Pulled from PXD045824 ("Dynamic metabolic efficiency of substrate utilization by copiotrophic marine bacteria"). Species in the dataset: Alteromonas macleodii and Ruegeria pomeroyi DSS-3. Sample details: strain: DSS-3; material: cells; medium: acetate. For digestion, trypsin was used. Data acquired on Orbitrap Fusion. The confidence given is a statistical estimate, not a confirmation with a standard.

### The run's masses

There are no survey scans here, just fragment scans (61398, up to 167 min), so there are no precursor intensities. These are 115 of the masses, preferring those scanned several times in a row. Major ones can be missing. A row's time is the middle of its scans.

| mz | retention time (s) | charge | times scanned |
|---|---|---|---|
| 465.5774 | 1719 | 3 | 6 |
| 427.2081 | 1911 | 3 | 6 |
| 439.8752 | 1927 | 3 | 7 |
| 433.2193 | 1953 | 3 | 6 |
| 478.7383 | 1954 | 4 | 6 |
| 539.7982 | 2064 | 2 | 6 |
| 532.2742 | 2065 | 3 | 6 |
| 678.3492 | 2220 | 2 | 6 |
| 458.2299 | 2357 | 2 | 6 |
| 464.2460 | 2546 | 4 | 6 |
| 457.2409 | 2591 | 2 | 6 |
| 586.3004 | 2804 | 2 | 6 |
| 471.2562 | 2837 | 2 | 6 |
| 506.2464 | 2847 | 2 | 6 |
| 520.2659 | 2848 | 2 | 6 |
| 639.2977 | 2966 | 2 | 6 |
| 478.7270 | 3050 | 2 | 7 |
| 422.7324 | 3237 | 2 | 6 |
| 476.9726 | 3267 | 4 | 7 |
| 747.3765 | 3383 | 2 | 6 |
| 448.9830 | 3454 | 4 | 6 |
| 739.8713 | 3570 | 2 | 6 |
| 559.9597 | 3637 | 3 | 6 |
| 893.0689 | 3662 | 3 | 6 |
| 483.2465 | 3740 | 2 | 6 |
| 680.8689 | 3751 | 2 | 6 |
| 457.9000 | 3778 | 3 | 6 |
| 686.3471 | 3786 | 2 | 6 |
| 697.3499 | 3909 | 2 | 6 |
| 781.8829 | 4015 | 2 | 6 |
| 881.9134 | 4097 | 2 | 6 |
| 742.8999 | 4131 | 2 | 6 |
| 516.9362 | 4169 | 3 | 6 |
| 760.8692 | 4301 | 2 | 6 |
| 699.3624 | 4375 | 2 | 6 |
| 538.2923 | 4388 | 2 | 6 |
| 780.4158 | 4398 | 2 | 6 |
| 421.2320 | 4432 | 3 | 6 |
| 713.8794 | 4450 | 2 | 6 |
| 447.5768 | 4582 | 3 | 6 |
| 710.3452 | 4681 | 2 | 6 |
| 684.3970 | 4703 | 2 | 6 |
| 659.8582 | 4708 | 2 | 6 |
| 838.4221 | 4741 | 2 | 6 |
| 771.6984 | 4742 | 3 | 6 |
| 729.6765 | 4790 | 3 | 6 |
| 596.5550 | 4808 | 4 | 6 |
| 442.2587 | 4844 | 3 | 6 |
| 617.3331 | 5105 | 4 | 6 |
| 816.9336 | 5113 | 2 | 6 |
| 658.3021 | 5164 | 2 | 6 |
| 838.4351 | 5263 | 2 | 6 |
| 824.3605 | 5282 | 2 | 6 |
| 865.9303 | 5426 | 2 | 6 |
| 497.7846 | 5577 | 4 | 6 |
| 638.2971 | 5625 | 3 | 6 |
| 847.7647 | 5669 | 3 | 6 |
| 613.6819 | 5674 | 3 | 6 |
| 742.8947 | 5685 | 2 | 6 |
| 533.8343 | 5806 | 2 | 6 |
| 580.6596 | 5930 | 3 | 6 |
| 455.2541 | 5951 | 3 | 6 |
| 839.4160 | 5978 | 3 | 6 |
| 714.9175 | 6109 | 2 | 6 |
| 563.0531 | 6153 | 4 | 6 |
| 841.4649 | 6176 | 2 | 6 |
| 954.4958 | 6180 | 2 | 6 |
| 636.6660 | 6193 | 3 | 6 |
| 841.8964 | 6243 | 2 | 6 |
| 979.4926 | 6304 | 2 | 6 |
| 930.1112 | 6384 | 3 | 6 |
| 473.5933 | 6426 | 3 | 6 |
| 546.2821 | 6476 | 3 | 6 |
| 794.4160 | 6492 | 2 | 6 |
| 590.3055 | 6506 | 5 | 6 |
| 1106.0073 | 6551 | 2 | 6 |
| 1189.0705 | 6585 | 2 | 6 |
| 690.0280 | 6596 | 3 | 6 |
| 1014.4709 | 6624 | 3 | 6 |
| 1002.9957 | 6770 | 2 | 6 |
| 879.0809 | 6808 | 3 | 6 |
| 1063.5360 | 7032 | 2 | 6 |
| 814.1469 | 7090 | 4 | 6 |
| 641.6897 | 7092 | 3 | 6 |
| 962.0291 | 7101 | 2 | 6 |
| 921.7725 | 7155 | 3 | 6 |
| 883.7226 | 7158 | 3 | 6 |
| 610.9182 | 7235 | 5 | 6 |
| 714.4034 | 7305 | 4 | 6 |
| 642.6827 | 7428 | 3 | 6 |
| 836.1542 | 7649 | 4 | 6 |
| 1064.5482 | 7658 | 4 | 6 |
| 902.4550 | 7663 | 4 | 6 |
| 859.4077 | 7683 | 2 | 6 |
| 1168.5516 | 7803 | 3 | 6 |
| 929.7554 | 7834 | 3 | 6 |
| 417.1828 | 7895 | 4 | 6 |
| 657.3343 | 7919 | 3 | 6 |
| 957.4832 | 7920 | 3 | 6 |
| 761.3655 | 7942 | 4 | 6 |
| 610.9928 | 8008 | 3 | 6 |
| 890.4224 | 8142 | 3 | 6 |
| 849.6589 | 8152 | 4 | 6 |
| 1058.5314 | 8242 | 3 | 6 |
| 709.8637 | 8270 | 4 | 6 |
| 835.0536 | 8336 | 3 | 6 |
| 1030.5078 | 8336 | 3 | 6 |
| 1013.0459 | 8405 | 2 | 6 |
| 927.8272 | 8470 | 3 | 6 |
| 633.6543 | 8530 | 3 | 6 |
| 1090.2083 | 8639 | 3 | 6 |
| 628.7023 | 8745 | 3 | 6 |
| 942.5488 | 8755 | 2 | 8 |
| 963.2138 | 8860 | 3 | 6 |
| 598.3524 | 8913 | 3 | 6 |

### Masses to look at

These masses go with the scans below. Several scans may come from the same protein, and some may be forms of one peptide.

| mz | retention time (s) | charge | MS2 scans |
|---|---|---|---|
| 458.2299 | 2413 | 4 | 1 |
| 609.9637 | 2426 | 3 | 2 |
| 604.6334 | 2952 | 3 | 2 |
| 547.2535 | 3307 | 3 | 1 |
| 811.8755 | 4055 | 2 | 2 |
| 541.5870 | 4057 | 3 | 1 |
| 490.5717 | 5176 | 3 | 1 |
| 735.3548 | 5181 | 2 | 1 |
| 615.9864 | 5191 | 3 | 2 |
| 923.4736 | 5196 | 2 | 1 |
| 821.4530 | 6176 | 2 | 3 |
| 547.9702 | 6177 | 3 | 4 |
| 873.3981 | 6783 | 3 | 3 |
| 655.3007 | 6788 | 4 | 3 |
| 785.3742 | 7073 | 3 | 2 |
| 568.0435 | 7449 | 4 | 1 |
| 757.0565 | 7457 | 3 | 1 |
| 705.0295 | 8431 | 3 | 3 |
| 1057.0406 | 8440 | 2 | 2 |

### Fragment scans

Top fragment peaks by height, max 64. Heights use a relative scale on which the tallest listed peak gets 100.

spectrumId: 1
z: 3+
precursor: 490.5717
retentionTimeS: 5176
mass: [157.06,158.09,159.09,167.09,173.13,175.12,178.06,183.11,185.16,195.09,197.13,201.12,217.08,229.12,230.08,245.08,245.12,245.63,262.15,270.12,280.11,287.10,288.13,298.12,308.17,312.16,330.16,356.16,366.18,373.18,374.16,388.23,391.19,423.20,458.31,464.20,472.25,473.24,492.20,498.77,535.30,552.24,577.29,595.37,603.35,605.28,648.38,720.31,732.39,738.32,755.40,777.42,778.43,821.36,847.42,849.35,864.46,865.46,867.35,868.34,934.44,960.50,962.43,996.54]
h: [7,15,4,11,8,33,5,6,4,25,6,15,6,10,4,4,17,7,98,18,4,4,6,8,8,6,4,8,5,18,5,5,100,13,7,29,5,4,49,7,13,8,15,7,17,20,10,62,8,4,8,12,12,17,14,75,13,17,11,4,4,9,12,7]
Candidate sequences:
- EWGHIDEIVESR	0.99
Protein: ATP-dependent Clp protease proteolytic subunit (clpP, Q5LUQ0)
Identified fragments: 175.12 is y1 | 262.15 is y2 | 391.19 is y3 | 245.63 is y4++ | 603.35 is y5 | 732.39 is y6 | 847.42 is y7 | 960.50 is y8 | 738.32 is b6 | 867.35 is b7 | 158.09 is y1-NH3 | 245.12 is y2-NH3 | 373.18 is y3-H2O | 374.16 is y3-NH3 | 472.25 is y4-H2O | 473.24 is y4-NH3 | 298.12 is b2-H2O | 492.20 is b4-H2O | 605.28 is b5-H2O | 720.31 is b6-H2O | 849.35 is b7-H2O | 962.43 is b8-H2O | 288.13 is a2 | 167.09 is int GH-CO | 195.09 is int GH | 217.08 is int ES | 229.12 is int ID | 245.08 is int DE | 308.17 is int GHI | 366.18 is int HID | 423.20 is int GHID | 159.09 is imm W
Another precursor seems to contribute: LSELFNVR [z=2] - 201.12 is b2 | 330.16 is b3 | 388.23 is y3 | 535.30 is y4 | 648.38 is y5 | 777.42 is y6 | 864.46 is y7

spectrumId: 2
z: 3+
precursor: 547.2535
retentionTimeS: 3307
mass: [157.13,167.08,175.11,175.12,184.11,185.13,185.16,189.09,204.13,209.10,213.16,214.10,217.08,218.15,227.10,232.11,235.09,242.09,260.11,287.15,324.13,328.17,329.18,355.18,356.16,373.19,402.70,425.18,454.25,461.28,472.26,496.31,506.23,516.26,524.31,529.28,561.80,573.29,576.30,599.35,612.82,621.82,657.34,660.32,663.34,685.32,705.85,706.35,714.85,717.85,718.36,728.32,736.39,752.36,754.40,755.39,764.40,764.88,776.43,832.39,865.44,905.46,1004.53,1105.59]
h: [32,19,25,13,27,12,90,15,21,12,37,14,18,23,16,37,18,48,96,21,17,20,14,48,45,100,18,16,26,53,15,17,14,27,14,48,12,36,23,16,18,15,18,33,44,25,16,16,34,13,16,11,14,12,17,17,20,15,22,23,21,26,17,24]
Candidate sequences:
- ALDRDNFM[Oxidation]SPEEAK selected as M+1	0.80
Protein: ATP-dependent Clp protease proteolytic subunit (clpP, Q5LUQ0), if the peptide is right
Identified fragments: 218.15 is y2 | 573.29 is y5 | 287.15 is y5++ | 660.32 is y6 | 185.13 is b2 | 685.32 is b6 | 832.39 is b7 | 329.18 is y3-H2O | 157.13 is a2

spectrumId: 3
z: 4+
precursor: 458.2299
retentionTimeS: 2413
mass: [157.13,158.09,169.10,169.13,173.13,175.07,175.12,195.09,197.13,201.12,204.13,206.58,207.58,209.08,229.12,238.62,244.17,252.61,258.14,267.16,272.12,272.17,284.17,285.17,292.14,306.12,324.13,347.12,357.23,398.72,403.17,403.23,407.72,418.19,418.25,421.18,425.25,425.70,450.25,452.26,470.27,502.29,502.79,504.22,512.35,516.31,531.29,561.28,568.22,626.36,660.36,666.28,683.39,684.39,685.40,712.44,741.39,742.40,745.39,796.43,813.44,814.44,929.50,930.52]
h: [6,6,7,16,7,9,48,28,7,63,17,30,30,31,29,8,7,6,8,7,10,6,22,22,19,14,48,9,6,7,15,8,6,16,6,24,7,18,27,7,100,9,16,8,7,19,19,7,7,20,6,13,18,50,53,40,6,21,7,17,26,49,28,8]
Candidate sequences:
- HGEPM[Oxidation]QEPGHPVLAQGK selected as M+2	0.90
Protein: Carbon monoxide dehydrogenase, large subunit (coxL-1, Q5LT95)
Identified fragments: 204.13 is y2 | 403.23 is y4 | 516.31 is y5 | 712.44 is y7 | 425.25 is y8++ | 502.29 is y10++ | 195.09 is b2 | 324.13 is b3 | 421.18 is b4 | 568.22 is b5 | 306.12 is b3-H2O | 403.17 is b4-H2O | 504.22 is b5-CH4SO | 502.79 is y10++ M+1

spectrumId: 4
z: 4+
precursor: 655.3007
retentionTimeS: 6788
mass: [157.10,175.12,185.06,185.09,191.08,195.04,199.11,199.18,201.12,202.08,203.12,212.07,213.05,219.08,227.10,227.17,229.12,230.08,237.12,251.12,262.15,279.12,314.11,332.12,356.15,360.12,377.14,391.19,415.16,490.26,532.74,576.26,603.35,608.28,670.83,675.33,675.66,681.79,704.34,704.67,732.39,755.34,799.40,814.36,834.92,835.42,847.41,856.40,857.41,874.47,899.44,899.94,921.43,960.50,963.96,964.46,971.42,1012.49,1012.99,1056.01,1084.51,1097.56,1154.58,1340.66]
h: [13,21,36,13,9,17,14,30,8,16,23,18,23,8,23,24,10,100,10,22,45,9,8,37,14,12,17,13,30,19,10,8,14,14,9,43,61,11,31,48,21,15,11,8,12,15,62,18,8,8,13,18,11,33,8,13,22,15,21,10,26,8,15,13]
Compared with scan 1, the neutral mass is about 1148.48 Da heavier. Shared peaks include scan 1's y1, y2, y3, y5, y6, y7 and y8.
Candidate sequences:
- DNFMSPEEAKEWGHIDEIVESR	0.99
Protein: ATP-dependent Clp protease proteolytic subunit (clpP, Q5LUQ0)
Identified fragments: 175.12 is y1 | 262.15 is y2 | 391.19 is y3 | 490.26 is y4 | 603.35 is y5 | 732.39 is y6 | 847.41 is y7 | 960.50 is y8 | 1097.56 is y9 | 1154.58 is y10 | 1340.66 is y11 | 670.83 is y11++ | 799.40 is y13++ | 834.92 is y14++ | 899.44 is y15++ | 963.96 is y16++ | 1012.49 is y17++ | 675.33 is y17+++ | 1056.01 is y18++ | 704.34 is y18+++ | 230.08 is b2 | 377.14 is b3 | 237.12 is y4-NH3++ | 212.07 is b2-H2O | 213.05 is b2-NH3 | 360.12 is b3-NH3 | 202.08 is a2 | 157.10 is int SP-CO | 185.09 is int SP | 191.08 is int MS-CO | 199.11 is int PE-CO | 201.12 is int ID-CO | 219.08 is int MS | 227.10 is int PE | 229.12 is int ID | 251.12 is int FM-CO | 279.12 is int FM | 356.15 is int PEE | 675.66 is y17+++ M+1 | 704.67 is y18+++ M+1 | 835.42 is y14++ M+1 | 899.94 is y15++ M+1 | 964.46 is y16++ M+1 | 1012.99 is y17++ M+1

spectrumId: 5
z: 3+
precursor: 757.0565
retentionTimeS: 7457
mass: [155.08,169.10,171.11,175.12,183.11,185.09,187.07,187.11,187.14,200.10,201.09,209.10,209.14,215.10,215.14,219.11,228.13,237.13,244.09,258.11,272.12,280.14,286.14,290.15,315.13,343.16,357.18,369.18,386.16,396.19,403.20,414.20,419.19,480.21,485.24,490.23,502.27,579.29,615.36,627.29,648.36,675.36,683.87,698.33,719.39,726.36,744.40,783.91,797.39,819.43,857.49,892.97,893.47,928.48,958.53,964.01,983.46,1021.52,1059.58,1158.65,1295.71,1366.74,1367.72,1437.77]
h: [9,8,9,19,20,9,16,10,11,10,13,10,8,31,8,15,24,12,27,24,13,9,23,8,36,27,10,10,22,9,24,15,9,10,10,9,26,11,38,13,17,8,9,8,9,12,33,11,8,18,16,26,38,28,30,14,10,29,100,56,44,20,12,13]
Candidate sequences:
- GAVDAAFAEAAHVTTLELVNNR	0.99
Protein: Carbon monoxide dehydrogenase, large subunit (coxL-1, Q5LT95)
Identified fragments: 175.12 is y1 | 403.20 is y3 | 502.27 is y4 | 615.36 is y5 | 744.40 is y6 | 857.49 is y7 | 958.53 is y8 | 1059.58 is y9 | 1158.65 is y10 | 1295.71 is y11 | 648.36 is y11++ | 1366.74 is y12 | 683.87 is y12++ | 1437.77 is y13 | 719.39 is y13++ | 783.91 is y14++ | 819.43 is y15++ | 892.97 is y16++ | 928.48 is y17++ | 964.01 is y18++ | 1021.52 is y19++ | 228.13 is b3 | 343.16 is b4 | 414.20 is b5 | 485.24 is b6 | 675.36 is y12-NH3++ | 396.19 is b5-H2O | 171.11 is int AV | 187.07 is int DA | 187.11 is int VD-CO | 187.14 is int TL-CO | 201.09 is int AE | 209.10 is int AH | 209.14 is int HV-CO | 215.10 is int VD | 215.14 is int TL | 219.11 is int AF | 237.13 is int HV | 258.11 is int DAA | 272.12 is int AEA | 280.14 is int AAH | 286.14 is int AVD | 290.15 is int AAF | 357.18 is int AVDA | 419.19 is int AFAE | 893.47 is y16++ M+1

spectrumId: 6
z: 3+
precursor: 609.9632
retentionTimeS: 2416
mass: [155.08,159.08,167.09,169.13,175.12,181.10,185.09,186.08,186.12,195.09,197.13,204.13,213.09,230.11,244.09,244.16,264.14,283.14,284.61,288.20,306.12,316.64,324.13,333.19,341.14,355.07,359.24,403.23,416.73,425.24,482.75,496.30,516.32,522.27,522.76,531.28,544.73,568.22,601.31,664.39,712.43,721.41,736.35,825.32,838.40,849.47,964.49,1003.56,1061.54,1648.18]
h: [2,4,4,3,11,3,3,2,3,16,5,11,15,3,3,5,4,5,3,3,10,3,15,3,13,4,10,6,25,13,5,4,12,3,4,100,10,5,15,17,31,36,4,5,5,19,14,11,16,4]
Candidate sequences:
- HGEPM[Oxidation]QEPGHPVLAQGK	0.99
Protein: Carbon monoxide dehydrogenase, large subunit (coxL-1, Q5LT95)
Identified fragments: 204.13 is y2 | 403.23 is y4 | 516.32 is y5 | 712.43 is y7 | 1003.56 is y10 | 195.09 is b2 | 324.13 is b3 | 568.22 is b5 | 284.61 is b5++ | 825.32 is b7 | 186.12 is y2-H2O | 306.12 is b3-H2O | 167.09 is a2
Another precursor seems to contribute: GTPDQGPAHALR [z=2] - 159.08 is b2 | 175.12 is y1 | 288.20 is y2 | 359.24 is y3 | 496.30 is y4 | 664.39 is y6 | 721.41 is y7 | 849.47 is y8 | 964.49 is y9 | 1061.54 is y10

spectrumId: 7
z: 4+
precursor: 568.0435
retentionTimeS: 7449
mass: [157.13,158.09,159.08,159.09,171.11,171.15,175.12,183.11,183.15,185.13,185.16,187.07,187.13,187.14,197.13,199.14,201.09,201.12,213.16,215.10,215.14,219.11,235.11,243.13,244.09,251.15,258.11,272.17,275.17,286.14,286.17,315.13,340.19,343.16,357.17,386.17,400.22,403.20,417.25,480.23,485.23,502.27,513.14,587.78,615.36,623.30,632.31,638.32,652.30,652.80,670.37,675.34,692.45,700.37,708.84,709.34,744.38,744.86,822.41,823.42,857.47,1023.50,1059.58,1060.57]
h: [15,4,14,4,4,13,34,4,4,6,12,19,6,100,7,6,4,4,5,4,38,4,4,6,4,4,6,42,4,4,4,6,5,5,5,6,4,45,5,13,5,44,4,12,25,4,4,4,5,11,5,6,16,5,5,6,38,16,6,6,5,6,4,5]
The same neutral mass as scan 5, in a different charge state and at about the same time. Shared peaks include scan 5's b4, b6, y1, y3, y4, y5, y7 and y9.
Candidate sequences:
- GAVDAAFAEAAHVTTLELVNNR	0.90
Protein: Carbon monoxide dehydrogenase, large subunit (coxL-1, Q5LT95)
Identified fragments: 175.12 is y1 | 403.20 is y3 | 502.27 is y4 | 615.36 is y5 | 857.47 is y7 | 1059.58 is y9 | 343.16 is b4 | 485.23 is b6 | 158.09 is y1-NH3 | 258.11 is int DAA | 286.14 is int AVD | 357.17 is int AVDA

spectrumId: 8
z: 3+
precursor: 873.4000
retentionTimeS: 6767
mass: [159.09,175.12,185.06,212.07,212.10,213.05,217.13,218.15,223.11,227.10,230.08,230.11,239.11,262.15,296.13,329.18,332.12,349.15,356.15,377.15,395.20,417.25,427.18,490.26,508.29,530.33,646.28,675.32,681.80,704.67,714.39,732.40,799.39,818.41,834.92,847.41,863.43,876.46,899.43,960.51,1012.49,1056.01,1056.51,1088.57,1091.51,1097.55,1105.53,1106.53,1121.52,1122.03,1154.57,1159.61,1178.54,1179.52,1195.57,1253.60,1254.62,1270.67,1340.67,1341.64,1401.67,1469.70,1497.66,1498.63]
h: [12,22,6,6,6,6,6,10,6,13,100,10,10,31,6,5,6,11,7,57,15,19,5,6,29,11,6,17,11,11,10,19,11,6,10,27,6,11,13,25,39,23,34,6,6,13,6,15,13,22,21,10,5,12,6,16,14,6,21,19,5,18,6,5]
The same neutral mass as scan 4, at another charge and at about the same time. Recurring here: that scan's y9, y10, y11, y13++, y14++, y15++, y17++ and y18++.
Candidate sequences:
- DNFMSPEEAKEWGHIDEIVESR	0.99
Protein: ATP-dependent Clp protease proteolytic subunit (clpP, Q5LUQ0)
Identified fragments: 175.12 is y1 | 262.15 is y2 | 490.26 is y4 | 732.40 is y6 | 847.41 is y7 | 960.51 is y8 | 1097.55 is y9 | 1154.57 is y10 | 1340.67 is y11 | 1469.70 is y12 | 799.39 is y13++ | 834.92 is y14++ | 899.43 is y15++ | 1012.49 is y17++ | 1056.01 is y18++ | 1121.52 is y19++ | 230.08 is b2 | 377.15 is b3 | 714.39 is y6-H2O | 212.07 is b2-H2O | 213.05 is b2-NH3 | 349.15 is a3 | 227.10 is int PE | 329.18 is int EAK | 356.15 is int PEE | 427.18 is int PEEA | 159.09 is imm W | 1056.51 is y18++ M+1

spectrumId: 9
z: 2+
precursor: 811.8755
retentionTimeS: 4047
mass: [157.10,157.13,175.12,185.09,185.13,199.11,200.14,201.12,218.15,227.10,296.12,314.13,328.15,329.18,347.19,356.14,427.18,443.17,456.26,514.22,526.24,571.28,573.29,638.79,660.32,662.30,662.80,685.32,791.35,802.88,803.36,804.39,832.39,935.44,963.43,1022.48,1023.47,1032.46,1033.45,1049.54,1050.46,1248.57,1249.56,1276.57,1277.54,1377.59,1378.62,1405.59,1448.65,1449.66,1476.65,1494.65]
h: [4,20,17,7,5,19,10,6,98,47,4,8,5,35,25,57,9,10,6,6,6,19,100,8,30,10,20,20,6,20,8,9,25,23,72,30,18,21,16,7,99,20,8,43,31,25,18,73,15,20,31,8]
Candidate sequences:
- ALDRDNFMSPEEAK	0.99
Protein: ATP-dependent Clp protease proteolytic subunit (clpP, Q5LUQ0)
Identified fragments: 218.15 is y2 | 347.19 is y3 | 573.29 is y5 | 660.32 is y6 | 791.35 is y7 | 662.30 is y11++ | 185.13 is b2 | 456.26 is b4 | 571.28 is b5 | 685.32 is b6 | 832.39 is b7 | 963.43 is b8 | 1050.46 is b9 | 1276.57 is b11 | 638.79 is b11++ | 1405.59 is b12 | 1476.65 is b13 | 200.14 is y2-H2O | 201.12 is y2-NH3 | 329.18 is y3-H2O | 1032.46 is b9-H2O | 1033.45 is b9-NH3 | 157.13 is a2 | 935.44 is a8 | 1248.57 is a11 | 1448.65 is a13 | 802.88 is prec-H2O++ | 803.36 is prec-NH3++ | 157.10 is int SP-CO | 185.09 is int SP | 199.11 is int PE-CO | 227.10 is int PE | 296.12 is int SPE-H2O | 314.13 is int SPE | 356.14 is int PEE | 427.18 is int PEEA | 443.17 is int SPEE | 1449.66 is a13 M+1

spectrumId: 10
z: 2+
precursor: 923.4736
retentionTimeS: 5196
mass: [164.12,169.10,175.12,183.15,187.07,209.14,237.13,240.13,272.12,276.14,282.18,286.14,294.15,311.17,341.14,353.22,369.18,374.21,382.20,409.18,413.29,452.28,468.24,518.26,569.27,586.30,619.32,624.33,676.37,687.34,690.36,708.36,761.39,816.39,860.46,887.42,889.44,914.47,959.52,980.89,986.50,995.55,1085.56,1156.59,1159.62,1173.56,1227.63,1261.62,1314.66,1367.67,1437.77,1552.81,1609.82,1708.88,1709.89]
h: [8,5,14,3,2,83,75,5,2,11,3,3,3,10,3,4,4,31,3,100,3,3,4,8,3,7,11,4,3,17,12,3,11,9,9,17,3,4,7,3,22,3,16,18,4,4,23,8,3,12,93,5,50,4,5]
Candidate sequences:
- HVGDPIAAVVAETPDQAR	0.99
Protein: Carbon monoxide dehydrogenase, large subunit (coxL-1, Q5LT95)
Identified fragments: 175.12 is y1 | 374.21 is y3 | 586.30 is y5 | 687.34 is y6 | 816.39 is y7 | 887.42 is y8 | 986.50 is y9 | 1085.56 is y10 | 1156.59 is y11 | 1227.63 is y12 | 1437.77 is y14 | 1552.81 is y15 | 1609.82 is y16 | 1708.88 is y17 | 237.13 is b2 | 294.15 is b3 | 409.18 is b4 | 619.32 is b6 | 690.36 is b7 | 761.39 is b8 | 860.46 is b9 | 959.52 is b10 | 1159.62 is b12 | 569.27 is y5-NH3 | 276.14 is b3-H2O | 209.14 is a2 | 914.47 is prec-H2O++ | 272.12 is int VGD | 282.18 is int PIA | 341.14 is int PDQ | 353.22 is int PIAA | 369.18 is int VGDP | 452.28 is int PIAAV | 1709.89 is y17 M+1

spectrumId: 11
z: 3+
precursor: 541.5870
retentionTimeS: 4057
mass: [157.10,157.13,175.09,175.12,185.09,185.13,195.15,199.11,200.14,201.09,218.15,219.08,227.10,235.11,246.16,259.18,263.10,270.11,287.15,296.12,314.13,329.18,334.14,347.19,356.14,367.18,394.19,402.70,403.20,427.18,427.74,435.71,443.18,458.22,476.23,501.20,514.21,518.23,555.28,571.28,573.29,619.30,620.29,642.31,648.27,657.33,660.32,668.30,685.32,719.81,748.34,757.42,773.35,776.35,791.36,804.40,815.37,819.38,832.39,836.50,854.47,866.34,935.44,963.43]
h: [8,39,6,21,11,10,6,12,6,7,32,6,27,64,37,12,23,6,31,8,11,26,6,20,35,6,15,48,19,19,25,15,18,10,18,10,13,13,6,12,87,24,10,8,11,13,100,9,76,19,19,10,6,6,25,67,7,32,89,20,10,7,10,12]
The same neutral mass as scan 9, at another charge and at about the same time. Shared peaks include that scan's b6, b7, b8, y2, y3, y5, y6 and y7.
Candidate sequences:
- ALDRDNFMSPEEAK	0.99
Protein: ATP-dependent Clp protease proteolytic subunit (clpP, Q5LUQ0)
Identified fragments: 218.15 is y2 | 347.19 is y3 | 476.23 is y4 | 573.29 is y5 | 287.15 is y5++ | 660.32 is y6 | 791.36 is y7 | 719.81 is y12++ | 776.35 is y13++ | 185.13 is b2 | 571.28 is b5 | 685.32 is b6 | 832.39 is b7 | 963.43 is b8 | 200.14 is y2-H2O | 329.18 is y3-H2O | 458.22 is y4-H2O | 555.28 is y5-H2O | 642.31 is y6-H2O | 773.35 is y7-H2O | 668.30 is b6-NH3 | 815.37 is b7-NH3 | 157.13 is a2 | 657.33 is a6 | 804.40 is a7 | 935.44 is a8 | 157.10 is int SP-CO | 185.09 is int SP | 199.11 is int PE-CO | 201.09 is int EA | 219.08 is int MS | 227.10 is int PE | 296.12 is int SPE-H2O | 314.13 is int SPE | 356.14 is int PEE | 427.18 is int PEEA | 443.18 is int SPEE | 501.20 is int DRDN

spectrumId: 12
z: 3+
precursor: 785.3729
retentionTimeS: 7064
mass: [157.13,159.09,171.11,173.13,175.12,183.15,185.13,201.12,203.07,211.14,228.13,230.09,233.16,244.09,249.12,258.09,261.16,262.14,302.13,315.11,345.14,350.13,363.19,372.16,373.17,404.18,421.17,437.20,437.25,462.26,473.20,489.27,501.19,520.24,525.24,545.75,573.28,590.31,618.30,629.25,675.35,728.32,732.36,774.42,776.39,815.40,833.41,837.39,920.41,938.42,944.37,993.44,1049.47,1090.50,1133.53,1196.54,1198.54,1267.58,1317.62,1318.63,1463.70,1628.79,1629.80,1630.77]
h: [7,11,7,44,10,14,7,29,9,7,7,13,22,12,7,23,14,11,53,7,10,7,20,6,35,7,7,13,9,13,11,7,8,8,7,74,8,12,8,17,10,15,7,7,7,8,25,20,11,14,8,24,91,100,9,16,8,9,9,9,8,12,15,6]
Candidate sequences:
- IFTGADFEGVGGLPC[Carbamidomethyl]GWQVTDK	0.99
Protein: Carbon monoxide dehydrogenase, large subunit (coxL-1, Q5LT95)
Identified fragments: 262.14 is y2 | 363.19 is y3 | 462.26 is y4 | 590.31 is y5 | 776.39 is y6 | 833.41 is y7 | 993.44 is y8 | 1090.50 is y9 | 545.75 is y9++ | 1317.62 is y12 | 261.16 is b2 | 938.42 is b9 | 573.28 is y5-NH3 | 815.40 is y7-H2O | 920.41 is b9-H2O | 1133.53 is b12-H2O | 233.16 is a2 | 228.13 is int GGL | 244.09 is int GAD | 315.11 is int PC[Carbamidomethyl]G | 345.14 is int TGAD | 372.16 is int GWQ | 501.19 is int PC[Carbamidomethyl]GW | 629.25 is int PC[Carbamidomethyl]GWQ | 728.32 is int PC[Carbamidomethyl]GWQV | 159.09 is imm W | 1318.63 is y12 M+1

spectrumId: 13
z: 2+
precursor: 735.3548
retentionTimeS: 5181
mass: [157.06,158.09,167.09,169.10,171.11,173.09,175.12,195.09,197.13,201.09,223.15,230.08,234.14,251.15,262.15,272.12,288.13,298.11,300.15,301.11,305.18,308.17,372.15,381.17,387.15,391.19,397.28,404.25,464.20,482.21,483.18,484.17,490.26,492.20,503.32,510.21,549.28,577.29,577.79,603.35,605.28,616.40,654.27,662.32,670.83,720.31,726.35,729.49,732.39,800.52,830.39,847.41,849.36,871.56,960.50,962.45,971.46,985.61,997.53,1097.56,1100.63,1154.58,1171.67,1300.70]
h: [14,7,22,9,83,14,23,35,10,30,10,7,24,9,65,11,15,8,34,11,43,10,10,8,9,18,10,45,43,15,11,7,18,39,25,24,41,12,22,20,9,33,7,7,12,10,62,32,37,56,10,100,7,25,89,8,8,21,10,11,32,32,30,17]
Same neutral mass as scan 1, in a different charge state and at about the same time. Recurring here: scan 1's y1, y2, y3, y5, y6, y7 and y8.
Candidate sequences:
- EWGHIDEIVESR	0.99
Protein: ATP-dependent Clp protease proteolytic subunit (clpP, Q5LUQ0)
Identified fragments: 175.12 is y1 | 262.15 is y2 | 391.19 is y3 | 490.26 is y4 | 603.35 is y5 | 732.39 is y6 | 847.41 is y7 | 960.50 is y8 | 1097.56 is y9 | 549.28 is y9++ | 1154.58 is y10 | 577.79 is y10++ | 670.83 is y11++ | 510.21 is b4 | 158.09 is y1-NH3 | 830.39 is y7-NH3 | 662.32 is y11-NH3++ | 492.20 is b4-H2O | 605.28 is b5-H2O | 720.31 is b6-H2O | 288.13 is a2 | 482.21 is a4 | 726.35 is prec-H2O++ | 167.09 is int GH-CO | 195.09 is int GH | 223.15 is int HI-CO | 251.15 is int HI | 308.17 is int GHI | 381.17 is int WGH
Another precursor seems to contribute: VAEADNAALLVVASK [z=2] - 171.11 is b2 | 234.14 is y2 | 300.15 is b3 | 305.18 is y3 | 404.25 is y4 | 503.32 is y5 | 616.40 is y6 | 729.49 is y7 | 800.52 is y8 | 871.56 is y9 | 985.61 is y10 | 1100.63 is y11 | 1171.67 is y12

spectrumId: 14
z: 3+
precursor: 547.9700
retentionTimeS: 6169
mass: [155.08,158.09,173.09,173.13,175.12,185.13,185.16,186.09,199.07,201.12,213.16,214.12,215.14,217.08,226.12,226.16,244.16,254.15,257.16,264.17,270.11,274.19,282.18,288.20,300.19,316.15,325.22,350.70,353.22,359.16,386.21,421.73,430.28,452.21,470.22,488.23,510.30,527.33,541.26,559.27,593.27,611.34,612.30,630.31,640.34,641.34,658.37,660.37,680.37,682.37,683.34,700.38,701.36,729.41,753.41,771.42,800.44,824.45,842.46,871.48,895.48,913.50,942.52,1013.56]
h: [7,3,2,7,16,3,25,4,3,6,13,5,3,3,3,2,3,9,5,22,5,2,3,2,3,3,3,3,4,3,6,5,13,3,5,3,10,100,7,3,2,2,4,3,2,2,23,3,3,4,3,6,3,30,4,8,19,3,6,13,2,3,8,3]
Candidate sequences:
- IVSLDTAAAAAMPGVVR	0.99
Protein: Carbon monoxide dehydrogenase, large subunit (coxL-1, Q5LT95)
Identified fragments: 175.12 is y1 | 274.19 is y2 | 430.28 is y4 | 527.33 is y5 | 264.17 is y5++ | 658.37 is y6 | 729.41 is y7 | 800.44 is y8 | 871.48 is y9 | 942.52 is y10 | 1013.56 is y11 | 213.16 is b2 | 300.19 is b3 | 700.38 is b7 | 771.42 is b8 | 842.46 is b9 | 913.50 is b10 | 158.09 is y1-NH3 | 257.16 is y2-NH3 | 641.34 is y6-NH3 | 282.18 is b3-H2O | 611.34 is b6-H2O | 682.37 is b7-H2O | 753.41 is b8-H2O | 824.45 is b9-H2O | 895.48 is b10-H2O | 185.16 is a2 | 155.08 is int PG | 173.09 is int TA | 173.13 is int SL-CO | 199.07 is int DT-H2O | 201.12 is int SL | 214.12 is int AAA | 217.08 is int DT | 254.15 is int PGV | 316.15 is int SLD | 353.22 is int PGVV | 359.16 is int DTAA

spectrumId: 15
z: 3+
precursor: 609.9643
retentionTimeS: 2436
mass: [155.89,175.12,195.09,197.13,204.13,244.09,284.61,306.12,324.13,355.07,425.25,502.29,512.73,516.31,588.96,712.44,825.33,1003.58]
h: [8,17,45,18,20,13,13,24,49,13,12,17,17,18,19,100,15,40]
The same precursor as scan 6 and at about the same time. The peaks in common include that scan's b2, b3, b5++, b7, y2, y5, y7 and y10.
Candidate sequences:
- HGEPM[Oxidation]QEPGHPVLAQGK	0.99
Protein: Carbon monoxide dehydrogenase, large subunit (coxL-1, Q5LT95)
Identified fragments: 204.13 is y2 | 516.31 is y5 | 712.44 is y7 | 425.25 is y8++ | 1003.58 is y10 | 502.29 is y10++ | 195.09 is b2 | 324.13 is b3 | 284.61 is b5++ | 825.33 is b7 | 306.12 is b3-H2O | 197.13 is int PV

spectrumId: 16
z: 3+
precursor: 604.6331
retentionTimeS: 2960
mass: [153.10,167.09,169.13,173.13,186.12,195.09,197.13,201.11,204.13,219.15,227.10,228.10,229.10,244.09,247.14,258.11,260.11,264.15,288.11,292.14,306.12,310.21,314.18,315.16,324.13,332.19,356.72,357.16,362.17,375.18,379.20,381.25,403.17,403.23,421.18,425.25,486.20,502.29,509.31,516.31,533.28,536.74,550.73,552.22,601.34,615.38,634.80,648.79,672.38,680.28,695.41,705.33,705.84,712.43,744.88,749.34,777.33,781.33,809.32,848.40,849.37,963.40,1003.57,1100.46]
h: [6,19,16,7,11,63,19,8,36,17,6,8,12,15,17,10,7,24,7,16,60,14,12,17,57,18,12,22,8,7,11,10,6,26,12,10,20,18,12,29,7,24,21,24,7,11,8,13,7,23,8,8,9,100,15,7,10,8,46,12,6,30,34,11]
Compared with scan 6, this peptide measures about 15.99 Da lighter. The peaks in common include that scan's b2, b3, y2, y4, y5, y7 and y10. Moved by the same mass: scan 6's b5 to 552.22, b7 to 809.32.
Candidate sequences:
- HGEPMQEPGHPVLAQGK	0.99
Protein: Carbon monoxide dehydrogenase, large subunit (coxL-1, Q5LT95)
Identified fragments: 204.13 is y2 | 332.19 is y3 | 403.23 is y4 | 516.31 is y5 | 615.38 is y6 | 712.43 is y7 | 356.72 is y7++ | 425.25 is y8++ | 1003.57 is y10 | 502.29 is y10++ | 744.88 is y14++ | 195.09 is b2 | 324.13 is b3 | 421.18 is b4 | 552.22 is b5 | 680.28 is b6 | 809.32 is b7 | 963.40 is b9 | 1100.46 is b10 | 550.73 is b10++ | 648.79 is b12++ | 705.33 is b13++ | 186.12 is y2-H2O | 314.18 is y3-H2O | 315.16 is y3-NH3 | 695.41 is y7-NH3 | 306.12 is b3-H2O | 403.17 is b4-H2O | 167.09 is a2 | 781.33 is a7 | 169.13 is int PV-CO | 197.13 is int PV | 201.11 is int PM-CO | 227.10 is int EP | 229.10 is int PM | 258.11 is int QE | 260.11 is int MQ | 292.14 is int PGH | 310.21 is int PVL | 357.16 is int PMQ | 381.25 is int PVLA | 486.20 is int EPMQ | 509.31 is int PVLAQ | 601.34 is int PGHPVL | 705.84 is b13++ M+1

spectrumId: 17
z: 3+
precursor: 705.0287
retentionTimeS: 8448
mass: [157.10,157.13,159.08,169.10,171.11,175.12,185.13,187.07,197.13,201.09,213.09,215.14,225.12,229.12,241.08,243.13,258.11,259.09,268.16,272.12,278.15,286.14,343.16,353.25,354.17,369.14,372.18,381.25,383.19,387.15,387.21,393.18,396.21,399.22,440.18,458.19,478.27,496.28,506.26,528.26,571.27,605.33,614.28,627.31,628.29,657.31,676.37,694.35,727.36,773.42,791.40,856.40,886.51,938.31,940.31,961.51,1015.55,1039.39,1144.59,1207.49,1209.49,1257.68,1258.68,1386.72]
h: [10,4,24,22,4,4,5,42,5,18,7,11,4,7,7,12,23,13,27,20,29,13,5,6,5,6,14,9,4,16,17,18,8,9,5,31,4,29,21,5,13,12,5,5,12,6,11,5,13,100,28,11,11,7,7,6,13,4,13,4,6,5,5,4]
Candidate sequences:
- DAAEAIGVEIEELPAVIDMK	0.99
Protein: Carbon monoxide dehydrogenase, large subunit (coxL-1, Q5LT95)
Identified fragments: 278.15 is y2 | 393.18 is y3 | 506.26 is y4 | 605.33 is y5 | 676.37 is y6 | 773.42 is y7 | 387.21 is y7++ | 886.51 is y8 | 1015.55 is y9 | 1144.59 is y10 | 1257.68 is y11 | 1386.72 is y12 | 187.07 is b2 | 258.11 is b3 | 387.15 is b4 | 458.19 is b5 | 571.27 is b6 | 628.29 is b7 | 727.36 is b8 | 856.40 is b9 | 369.14 is b4-H2O | 440.18 is b5-H2O | 159.08 is a2 | 157.10 is int GV | 157.13 is int AI-CO | 169.10 is int PA | 171.11 is int IG | 185.13 is int AI | 201.09 is int AE | 215.14 is int EI-CO | 225.12 is int EI-H2O | 229.12 is int VE | 241.08 is int EE-H2O | 243.13 is int EI | 259.09 is int EE | 268.16 is int PAV | 272.12 is int AAE | 286.14 is int GVE | 343.16 is int AAEA | 354.17 is int EIE-H2O | 372.18 is int EIE | 381.25 is int LPAV | 399.22 is int IGVE | 496.28 is int PAVID | 627.31 is int PAVIDM | 1258.68 is y11 M+1

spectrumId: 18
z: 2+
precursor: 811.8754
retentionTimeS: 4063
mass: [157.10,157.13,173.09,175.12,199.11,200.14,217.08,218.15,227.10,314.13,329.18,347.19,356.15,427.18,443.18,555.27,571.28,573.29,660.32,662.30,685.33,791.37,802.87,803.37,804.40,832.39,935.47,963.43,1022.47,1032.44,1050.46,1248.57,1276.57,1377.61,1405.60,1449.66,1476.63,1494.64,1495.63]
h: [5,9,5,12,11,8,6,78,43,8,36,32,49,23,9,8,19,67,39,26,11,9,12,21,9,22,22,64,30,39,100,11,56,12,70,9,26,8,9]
The same precursor as scan 9 and at about the same time. Shared peaks include that scan's b12, b13, y2, y3, y5, y6, y7 and y11++.
Candidate sequences:
- ALDRDNFMSPEEAK	0.99
Protein: ATP-dependent Clp protease proteolytic subunit (clpP, Q5LUQ0)
Identified fragments: 218.15 is y2 | 347.19 is y3 | 573.29 is y5 | 660.32 is y6 | 791.37 is y7 | 662.30 is y11++ | 571.28 is b5 | 685.33 is b6 | 832.39 is b7 | 963.43 is b8 | 1050.46 is b9 | 1276.57 is b11 | 1405.60 is b12 | 1476.63 is b13 | 200.14 is y2-H2O | 329.18 is y3-H2O | 555.27 is y5-H2O | 1032.44 is b9-H2O | 157.13 is a2 | 804.40 is a7 | 1022.47 is a9 | 1248.57 is a11 | 1377.61 is a12 | 802.87 is prec-H2O++ | 803.37 is prec-NH3++ | 199.11 is int PE-CO | 227.10 is int PE | 314.13 is int SPE | 356.15 is int PEE | 427.18 is int PEEA | 443.18 is int SPEE

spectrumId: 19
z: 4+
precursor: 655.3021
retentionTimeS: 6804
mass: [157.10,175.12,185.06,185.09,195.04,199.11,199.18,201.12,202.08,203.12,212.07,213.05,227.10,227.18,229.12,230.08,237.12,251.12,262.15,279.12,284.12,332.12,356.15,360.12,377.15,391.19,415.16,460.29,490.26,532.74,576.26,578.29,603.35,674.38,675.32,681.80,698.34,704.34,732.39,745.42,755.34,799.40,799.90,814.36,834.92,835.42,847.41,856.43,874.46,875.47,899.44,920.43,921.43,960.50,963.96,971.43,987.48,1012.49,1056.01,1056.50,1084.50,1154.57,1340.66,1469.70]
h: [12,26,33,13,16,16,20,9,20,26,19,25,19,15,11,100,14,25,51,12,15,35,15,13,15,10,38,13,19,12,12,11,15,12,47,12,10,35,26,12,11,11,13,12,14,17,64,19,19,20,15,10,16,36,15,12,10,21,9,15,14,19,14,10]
Same neutral mass as scan 8, in a different charge state. The peaks in common include scan 8's y10, y11, y12, y13++, y14++, y15++, y17++ and y18++.
Candidate sequences:
- DNFMSPEEAKEWGHIDEIVESR	0.99
Protein: ATP-dependent Clp protease proteolytic subunit (clpP, Q5LUQ0)
Identified fragments: 175.12 is y1 | 262.15 is y2 | 391.19 is y3 | 490.26 is y4 | 603.35 is y5 | 732.39 is y6 | 847.41 is y7 | 960.50 is y8 | 1154.57 is y10 | 1340.66 is y11 | 1469.70 is y12 | 799.40 is y13++ | 834.92 is y14++ | 899.44 is y15++ | 963.96 is y16++ | 1012.49 is y17++ | 675.32 is y17+++ | 1056.01 is y18++ | 704.34 is y18+++ | 230.08 is b2 | 377.15 is b3 | 237.12 is y4-NH3++ | 212.07 is b2-H2O | 213.05 is b2-NH3 | 360.12 is b3-NH3 | 202.08 is a2 | 157.10 is int SP-CO | 185.09 is int SP | 199.11 is int PE-CO | 201.12 is int ID-CO | 227.10 is int PE | 229.12 is int ID | 251.12 is int FM-CO | 279.12 is int FM | 356.15 is int PEE | 835.42 is y14++ M+1 | 1056.50 is y18++ M+1

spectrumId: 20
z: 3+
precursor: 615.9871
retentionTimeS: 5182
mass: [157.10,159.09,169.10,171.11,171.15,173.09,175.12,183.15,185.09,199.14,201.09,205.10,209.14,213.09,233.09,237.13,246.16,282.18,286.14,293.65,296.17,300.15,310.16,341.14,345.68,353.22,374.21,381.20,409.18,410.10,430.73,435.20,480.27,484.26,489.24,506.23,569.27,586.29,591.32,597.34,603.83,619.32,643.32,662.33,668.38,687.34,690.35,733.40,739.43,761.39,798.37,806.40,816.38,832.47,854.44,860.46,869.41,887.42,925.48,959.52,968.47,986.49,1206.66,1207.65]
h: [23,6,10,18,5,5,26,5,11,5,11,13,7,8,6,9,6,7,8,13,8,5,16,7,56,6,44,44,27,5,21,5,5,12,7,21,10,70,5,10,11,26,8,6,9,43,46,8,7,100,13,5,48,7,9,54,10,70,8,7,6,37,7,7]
The same neutral mass as scan 10, in a different charge state and at about the same time. Shared peaks include that scan's b10, y1, y3, y5, y6, y7, y8 and y9.
Candidate sequences:
- HVGDPIAAVVAETPDQAR	0.99
Protein: Carbon monoxide dehydrogenase, large subunit (coxL-1, Q5LT95)
Identified fragments: 175.12 is y1 | 246.16 is y2 | 374.21 is y3 | 489.24 is y4 | 586.29 is y5 | 293.65 is y5++ | 687.34 is y6 | 816.38 is y7 | 887.42 is y8 | 986.49 is y9 | 237.13 is b2 | 409.18 is b4 | 506.23 is b5 | 619.32 is b6 | 310.16 is b6++ | 690.35 is b7 | 345.68 is b7++ | 761.39 is b8 | 381.20 is b8++ | 860.46 is b9 | 430.73 is b9++ | 959.52 is b10 | 569.27 is y5-NH3 | 798.37 is y7-H2O | 869.41 is y8-H2O | 968.47 is y9-H2O | 209.14 is a2 | 591.32 is a6 | 733.40 is a8 | 832.47 is a9 | 157.10 is int VG | 171.11 is int AV | 171.15 is int VV-CO | 173.09 is int AE-CO | 185.09 is int DP-CO | 199.14 is int VV | 201.09 is int AE | 213.09 is int DP | 282.18 is int PIA | 300.15 is int VAE | 341.14 is int PDQ | 353.22 is int PIAA

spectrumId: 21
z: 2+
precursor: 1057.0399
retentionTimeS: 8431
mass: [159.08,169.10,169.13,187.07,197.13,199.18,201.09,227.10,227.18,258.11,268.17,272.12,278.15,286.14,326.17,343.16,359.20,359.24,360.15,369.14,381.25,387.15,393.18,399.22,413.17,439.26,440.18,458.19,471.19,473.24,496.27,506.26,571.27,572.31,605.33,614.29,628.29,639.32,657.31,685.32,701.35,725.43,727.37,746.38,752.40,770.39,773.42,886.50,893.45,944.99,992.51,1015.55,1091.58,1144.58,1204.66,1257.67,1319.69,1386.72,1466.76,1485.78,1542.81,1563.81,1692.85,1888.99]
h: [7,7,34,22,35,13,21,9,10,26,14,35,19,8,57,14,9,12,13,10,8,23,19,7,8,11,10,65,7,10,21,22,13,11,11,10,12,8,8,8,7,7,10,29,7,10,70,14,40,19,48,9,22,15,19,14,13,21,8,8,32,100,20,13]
The same neutral mass as scan 17, in a different charge state and at about the same time. Shared peaks include that scan's y4, y5, y7, y8, y9, y10, y11 and y12.
Candidate sequences:
- DAAEAIGVEIEELPAVIDMK	0.99
Protein: Carbon monoxide dehydrogenase, large subunit (coxL-1, Q5LT95)
Identified fragments: 278.15 is y2 | 393.18 is y3 | 506.26 is y4 | 605.33 is y5 | 773.42 is y7 | 886.50 is y8 | 1015.55 is y9 | 1144.58 is y10 | 1257.67 is y11 | 1386.72 is y12 | 1485.78 is y13 | 1542.81 is y14 | 187.07 is b2 | 258.11 is b3 | 387.15 is b4 | 458.19 is b5 | 571.27 is b6 | 628.29 is b7 | 727.37 is b8 | 369.14 is b4-H2O | 440.18 is b5-H2O | 159.08 is a2 | 268.17 is int PAV | 272.12 is int AAE | 286.14 is int GVE | 343.16 is int AAEA | 381.25 is int LPAV | 399.22 is int IGVE | 496.27 is int PAVID

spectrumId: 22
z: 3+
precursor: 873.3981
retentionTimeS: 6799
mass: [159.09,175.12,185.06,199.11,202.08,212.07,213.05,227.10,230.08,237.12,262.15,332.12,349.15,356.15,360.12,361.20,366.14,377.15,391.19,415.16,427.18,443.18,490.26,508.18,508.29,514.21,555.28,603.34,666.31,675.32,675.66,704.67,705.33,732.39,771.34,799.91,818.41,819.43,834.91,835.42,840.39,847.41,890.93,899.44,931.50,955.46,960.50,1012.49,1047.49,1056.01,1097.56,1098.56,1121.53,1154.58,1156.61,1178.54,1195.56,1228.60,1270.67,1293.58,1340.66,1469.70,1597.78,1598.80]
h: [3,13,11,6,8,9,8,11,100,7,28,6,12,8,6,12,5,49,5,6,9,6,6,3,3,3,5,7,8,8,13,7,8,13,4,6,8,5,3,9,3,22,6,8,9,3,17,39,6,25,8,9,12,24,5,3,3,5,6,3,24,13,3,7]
Same neutral mass as scan 4, in a different charge state and at about the same time. Recurring here: that scan's y8, y9, y10, y11, y14++, y15++, y17++ and y18++.
Candidate sequences:
- DNFMSPEEAKEWGHIDEIVESR	0.99
Protein: ATP-dependent Clp protease proteolytic subunit (clpP, Q5LUQ0)
Identified fragments: 175.12 is y1 | 262.15 is y2 | 391.19 is y3 | 490.26 is y4 | 603.34 is y5 | 732.39 is y6 | 847.41 is y7 | 960.50 is y8 | 1097.56 is y9 | 1154.58 is y10 | 1340.66 is y11 | 1469.70 is y12 | 1597.78 is y13 | 834.91 is y14++ | 899.44 is y15++ | 1012.49 is y17++ | 1056.01 is y18++ | 1121.53 is y19++ | 230.08 is b2 | 377.15 is b3 | 508.18 is b4 | 237.12 is y4-NH3++ | 890.93 is y15-NH3++ | 1047.49 is y18-NH3++ | 212.07 is b2-H2O | 213.05 is b2-NH3 | 360.12 is b3-NH3 | 202.08 is a2 | 349.15 is a3 | 199.11 is int PE-CO | 227.10 is int PE | 356.15 is int PEE | 366.14 is int FMS | 427.18 is int PEEA | 443.18 is int SPEE | 555.28 is int PEEAK | 159.09 is imm W | 1098.56 is y9 M+1

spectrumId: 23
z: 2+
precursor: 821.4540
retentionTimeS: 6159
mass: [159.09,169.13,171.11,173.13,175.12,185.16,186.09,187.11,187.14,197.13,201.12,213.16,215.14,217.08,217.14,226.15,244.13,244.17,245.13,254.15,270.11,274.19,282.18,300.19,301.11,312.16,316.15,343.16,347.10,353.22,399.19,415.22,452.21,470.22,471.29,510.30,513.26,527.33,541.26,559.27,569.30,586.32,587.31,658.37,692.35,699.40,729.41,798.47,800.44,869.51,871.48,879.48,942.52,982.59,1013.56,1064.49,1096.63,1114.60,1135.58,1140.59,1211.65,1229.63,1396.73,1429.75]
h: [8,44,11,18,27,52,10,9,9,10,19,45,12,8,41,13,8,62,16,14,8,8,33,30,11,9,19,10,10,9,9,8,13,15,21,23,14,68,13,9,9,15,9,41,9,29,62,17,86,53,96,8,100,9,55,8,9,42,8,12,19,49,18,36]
Same neutral mass as scan 14, in a different charge state and at about the same time. The peaks in common include scan 14's y2, y5, y6, y7, y8, y9, y10 and y11.
Candidate sequences:
- IVSLDTAAAAAMPGVVR	0.99
Protein: Carbon monoxide dehydrogenase, large subunit (coxL-1, Q5LT95)
Identified fragments: 175.12 is y1 | 274.19 is y2 | 527.33 is y5 | 658.37 is y6 | 729.41 is y7 | 800.44 is y8 | 871.48 is y9 | 942.52 is y10 | 1013.56 is y11 | 1114.60 is y12 | 1229.63 is y13 | 1429.75 is y15 | 213.16 is b2 | 300.19 is b3 | 282.18 is b3-H2O | 185.16 is a2 | 173.13 is int SL-CO | 187.11 is int VS | 201.12 is int SL | 217.08 is int DT | 244.13 is int TAA | 254.15 is int PGV | 316.15 is int SLD | 353.22 is int PGVV | 415.22 is int VSLD
Another precursor seems to contribute: LMGQDNIAVLDGGLPK [z=2] - 244.17 is y2 | 245.13 is b2 | 471.29 is y5 | 586.32 is y6 | 699.40 is y7 | 798.47 is y8 | 869.51 is y9 | 982.59 is y10 | 1096.63 is y11

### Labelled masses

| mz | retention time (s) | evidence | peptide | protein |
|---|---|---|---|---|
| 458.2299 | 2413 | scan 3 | HGEPM[Oxidation]QEPGHPVLAQGK selected as M+2 | coxL-1 |
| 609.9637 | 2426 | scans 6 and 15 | HGEPM[Oxidation]QEPGHPVLAQGK | coxL-1 |
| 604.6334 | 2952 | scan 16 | HGEPMQEPGHPVLAQGK | coxL-1 |
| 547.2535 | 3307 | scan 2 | ALDRDNFM[Oxidation]SPEEAK selected as M+1 (uncertain) | clpP, if the peptide is right |
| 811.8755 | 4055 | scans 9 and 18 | ALDRDNFMSPEEAK | clpP |
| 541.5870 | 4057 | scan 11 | ALDRDNFMSPEEAK | clpP |
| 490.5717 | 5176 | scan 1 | EWGHIDEIVESR | clpP |
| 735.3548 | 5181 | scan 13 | EWGHIDEIVESR | clpP |
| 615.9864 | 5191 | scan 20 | HVGDPIAAVVAETPDQAR | coxL-1 |
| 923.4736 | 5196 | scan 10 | HVGDPIAAVVAETPDQAR | coxL-1 |
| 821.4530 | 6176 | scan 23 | IVSLDTAAAAAMPGVVR | coxL-1 |
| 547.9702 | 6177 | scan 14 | IVSLDTAAAAAMPGVVR | coxL-1 |
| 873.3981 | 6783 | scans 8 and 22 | DNFMSPEEAKEWGHIDEIVESR | clpP |
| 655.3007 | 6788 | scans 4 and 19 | DNFMSPEEAKEWGHIDEIVESR | clpP |
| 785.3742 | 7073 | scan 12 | IFTGADFEGVGGLPC[Carbamidomethyl]GWQVTDK | coxL-1 |
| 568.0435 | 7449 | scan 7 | GAVDAAFAEAAHVTTLELVNNR | coxL-1 |
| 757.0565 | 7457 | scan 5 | GAVDAAFAEAAHVTTLELVNNR | coxL-1 |
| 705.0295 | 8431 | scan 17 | DAAEAIGVEIEELPAVIDMK | coxL-1 |
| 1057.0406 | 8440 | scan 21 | DAAEAIGVEIEELPAVIDMK | coxL-1 |

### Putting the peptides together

- Scans 1, 4, 8, 9, 11, 13, 18, 19 and 22: 3 peptides of ATP-dependent Clp protease proteolytic subunit (clpP, Q5LUQ0). These scans cover residues 177-202 of its 209 residues. Scan 2 may belong here too.
- Scans 3, 5, 6, 7, 10, 12, 14, 15, 16, 17, 20, 21 and 23: 6 peptides of Carbon monoxide dehydrogenase, large subunit (coxL-1, Q5LT95). These scans cover residues 50-105, 108-145 and 175-196 of its 788 residues.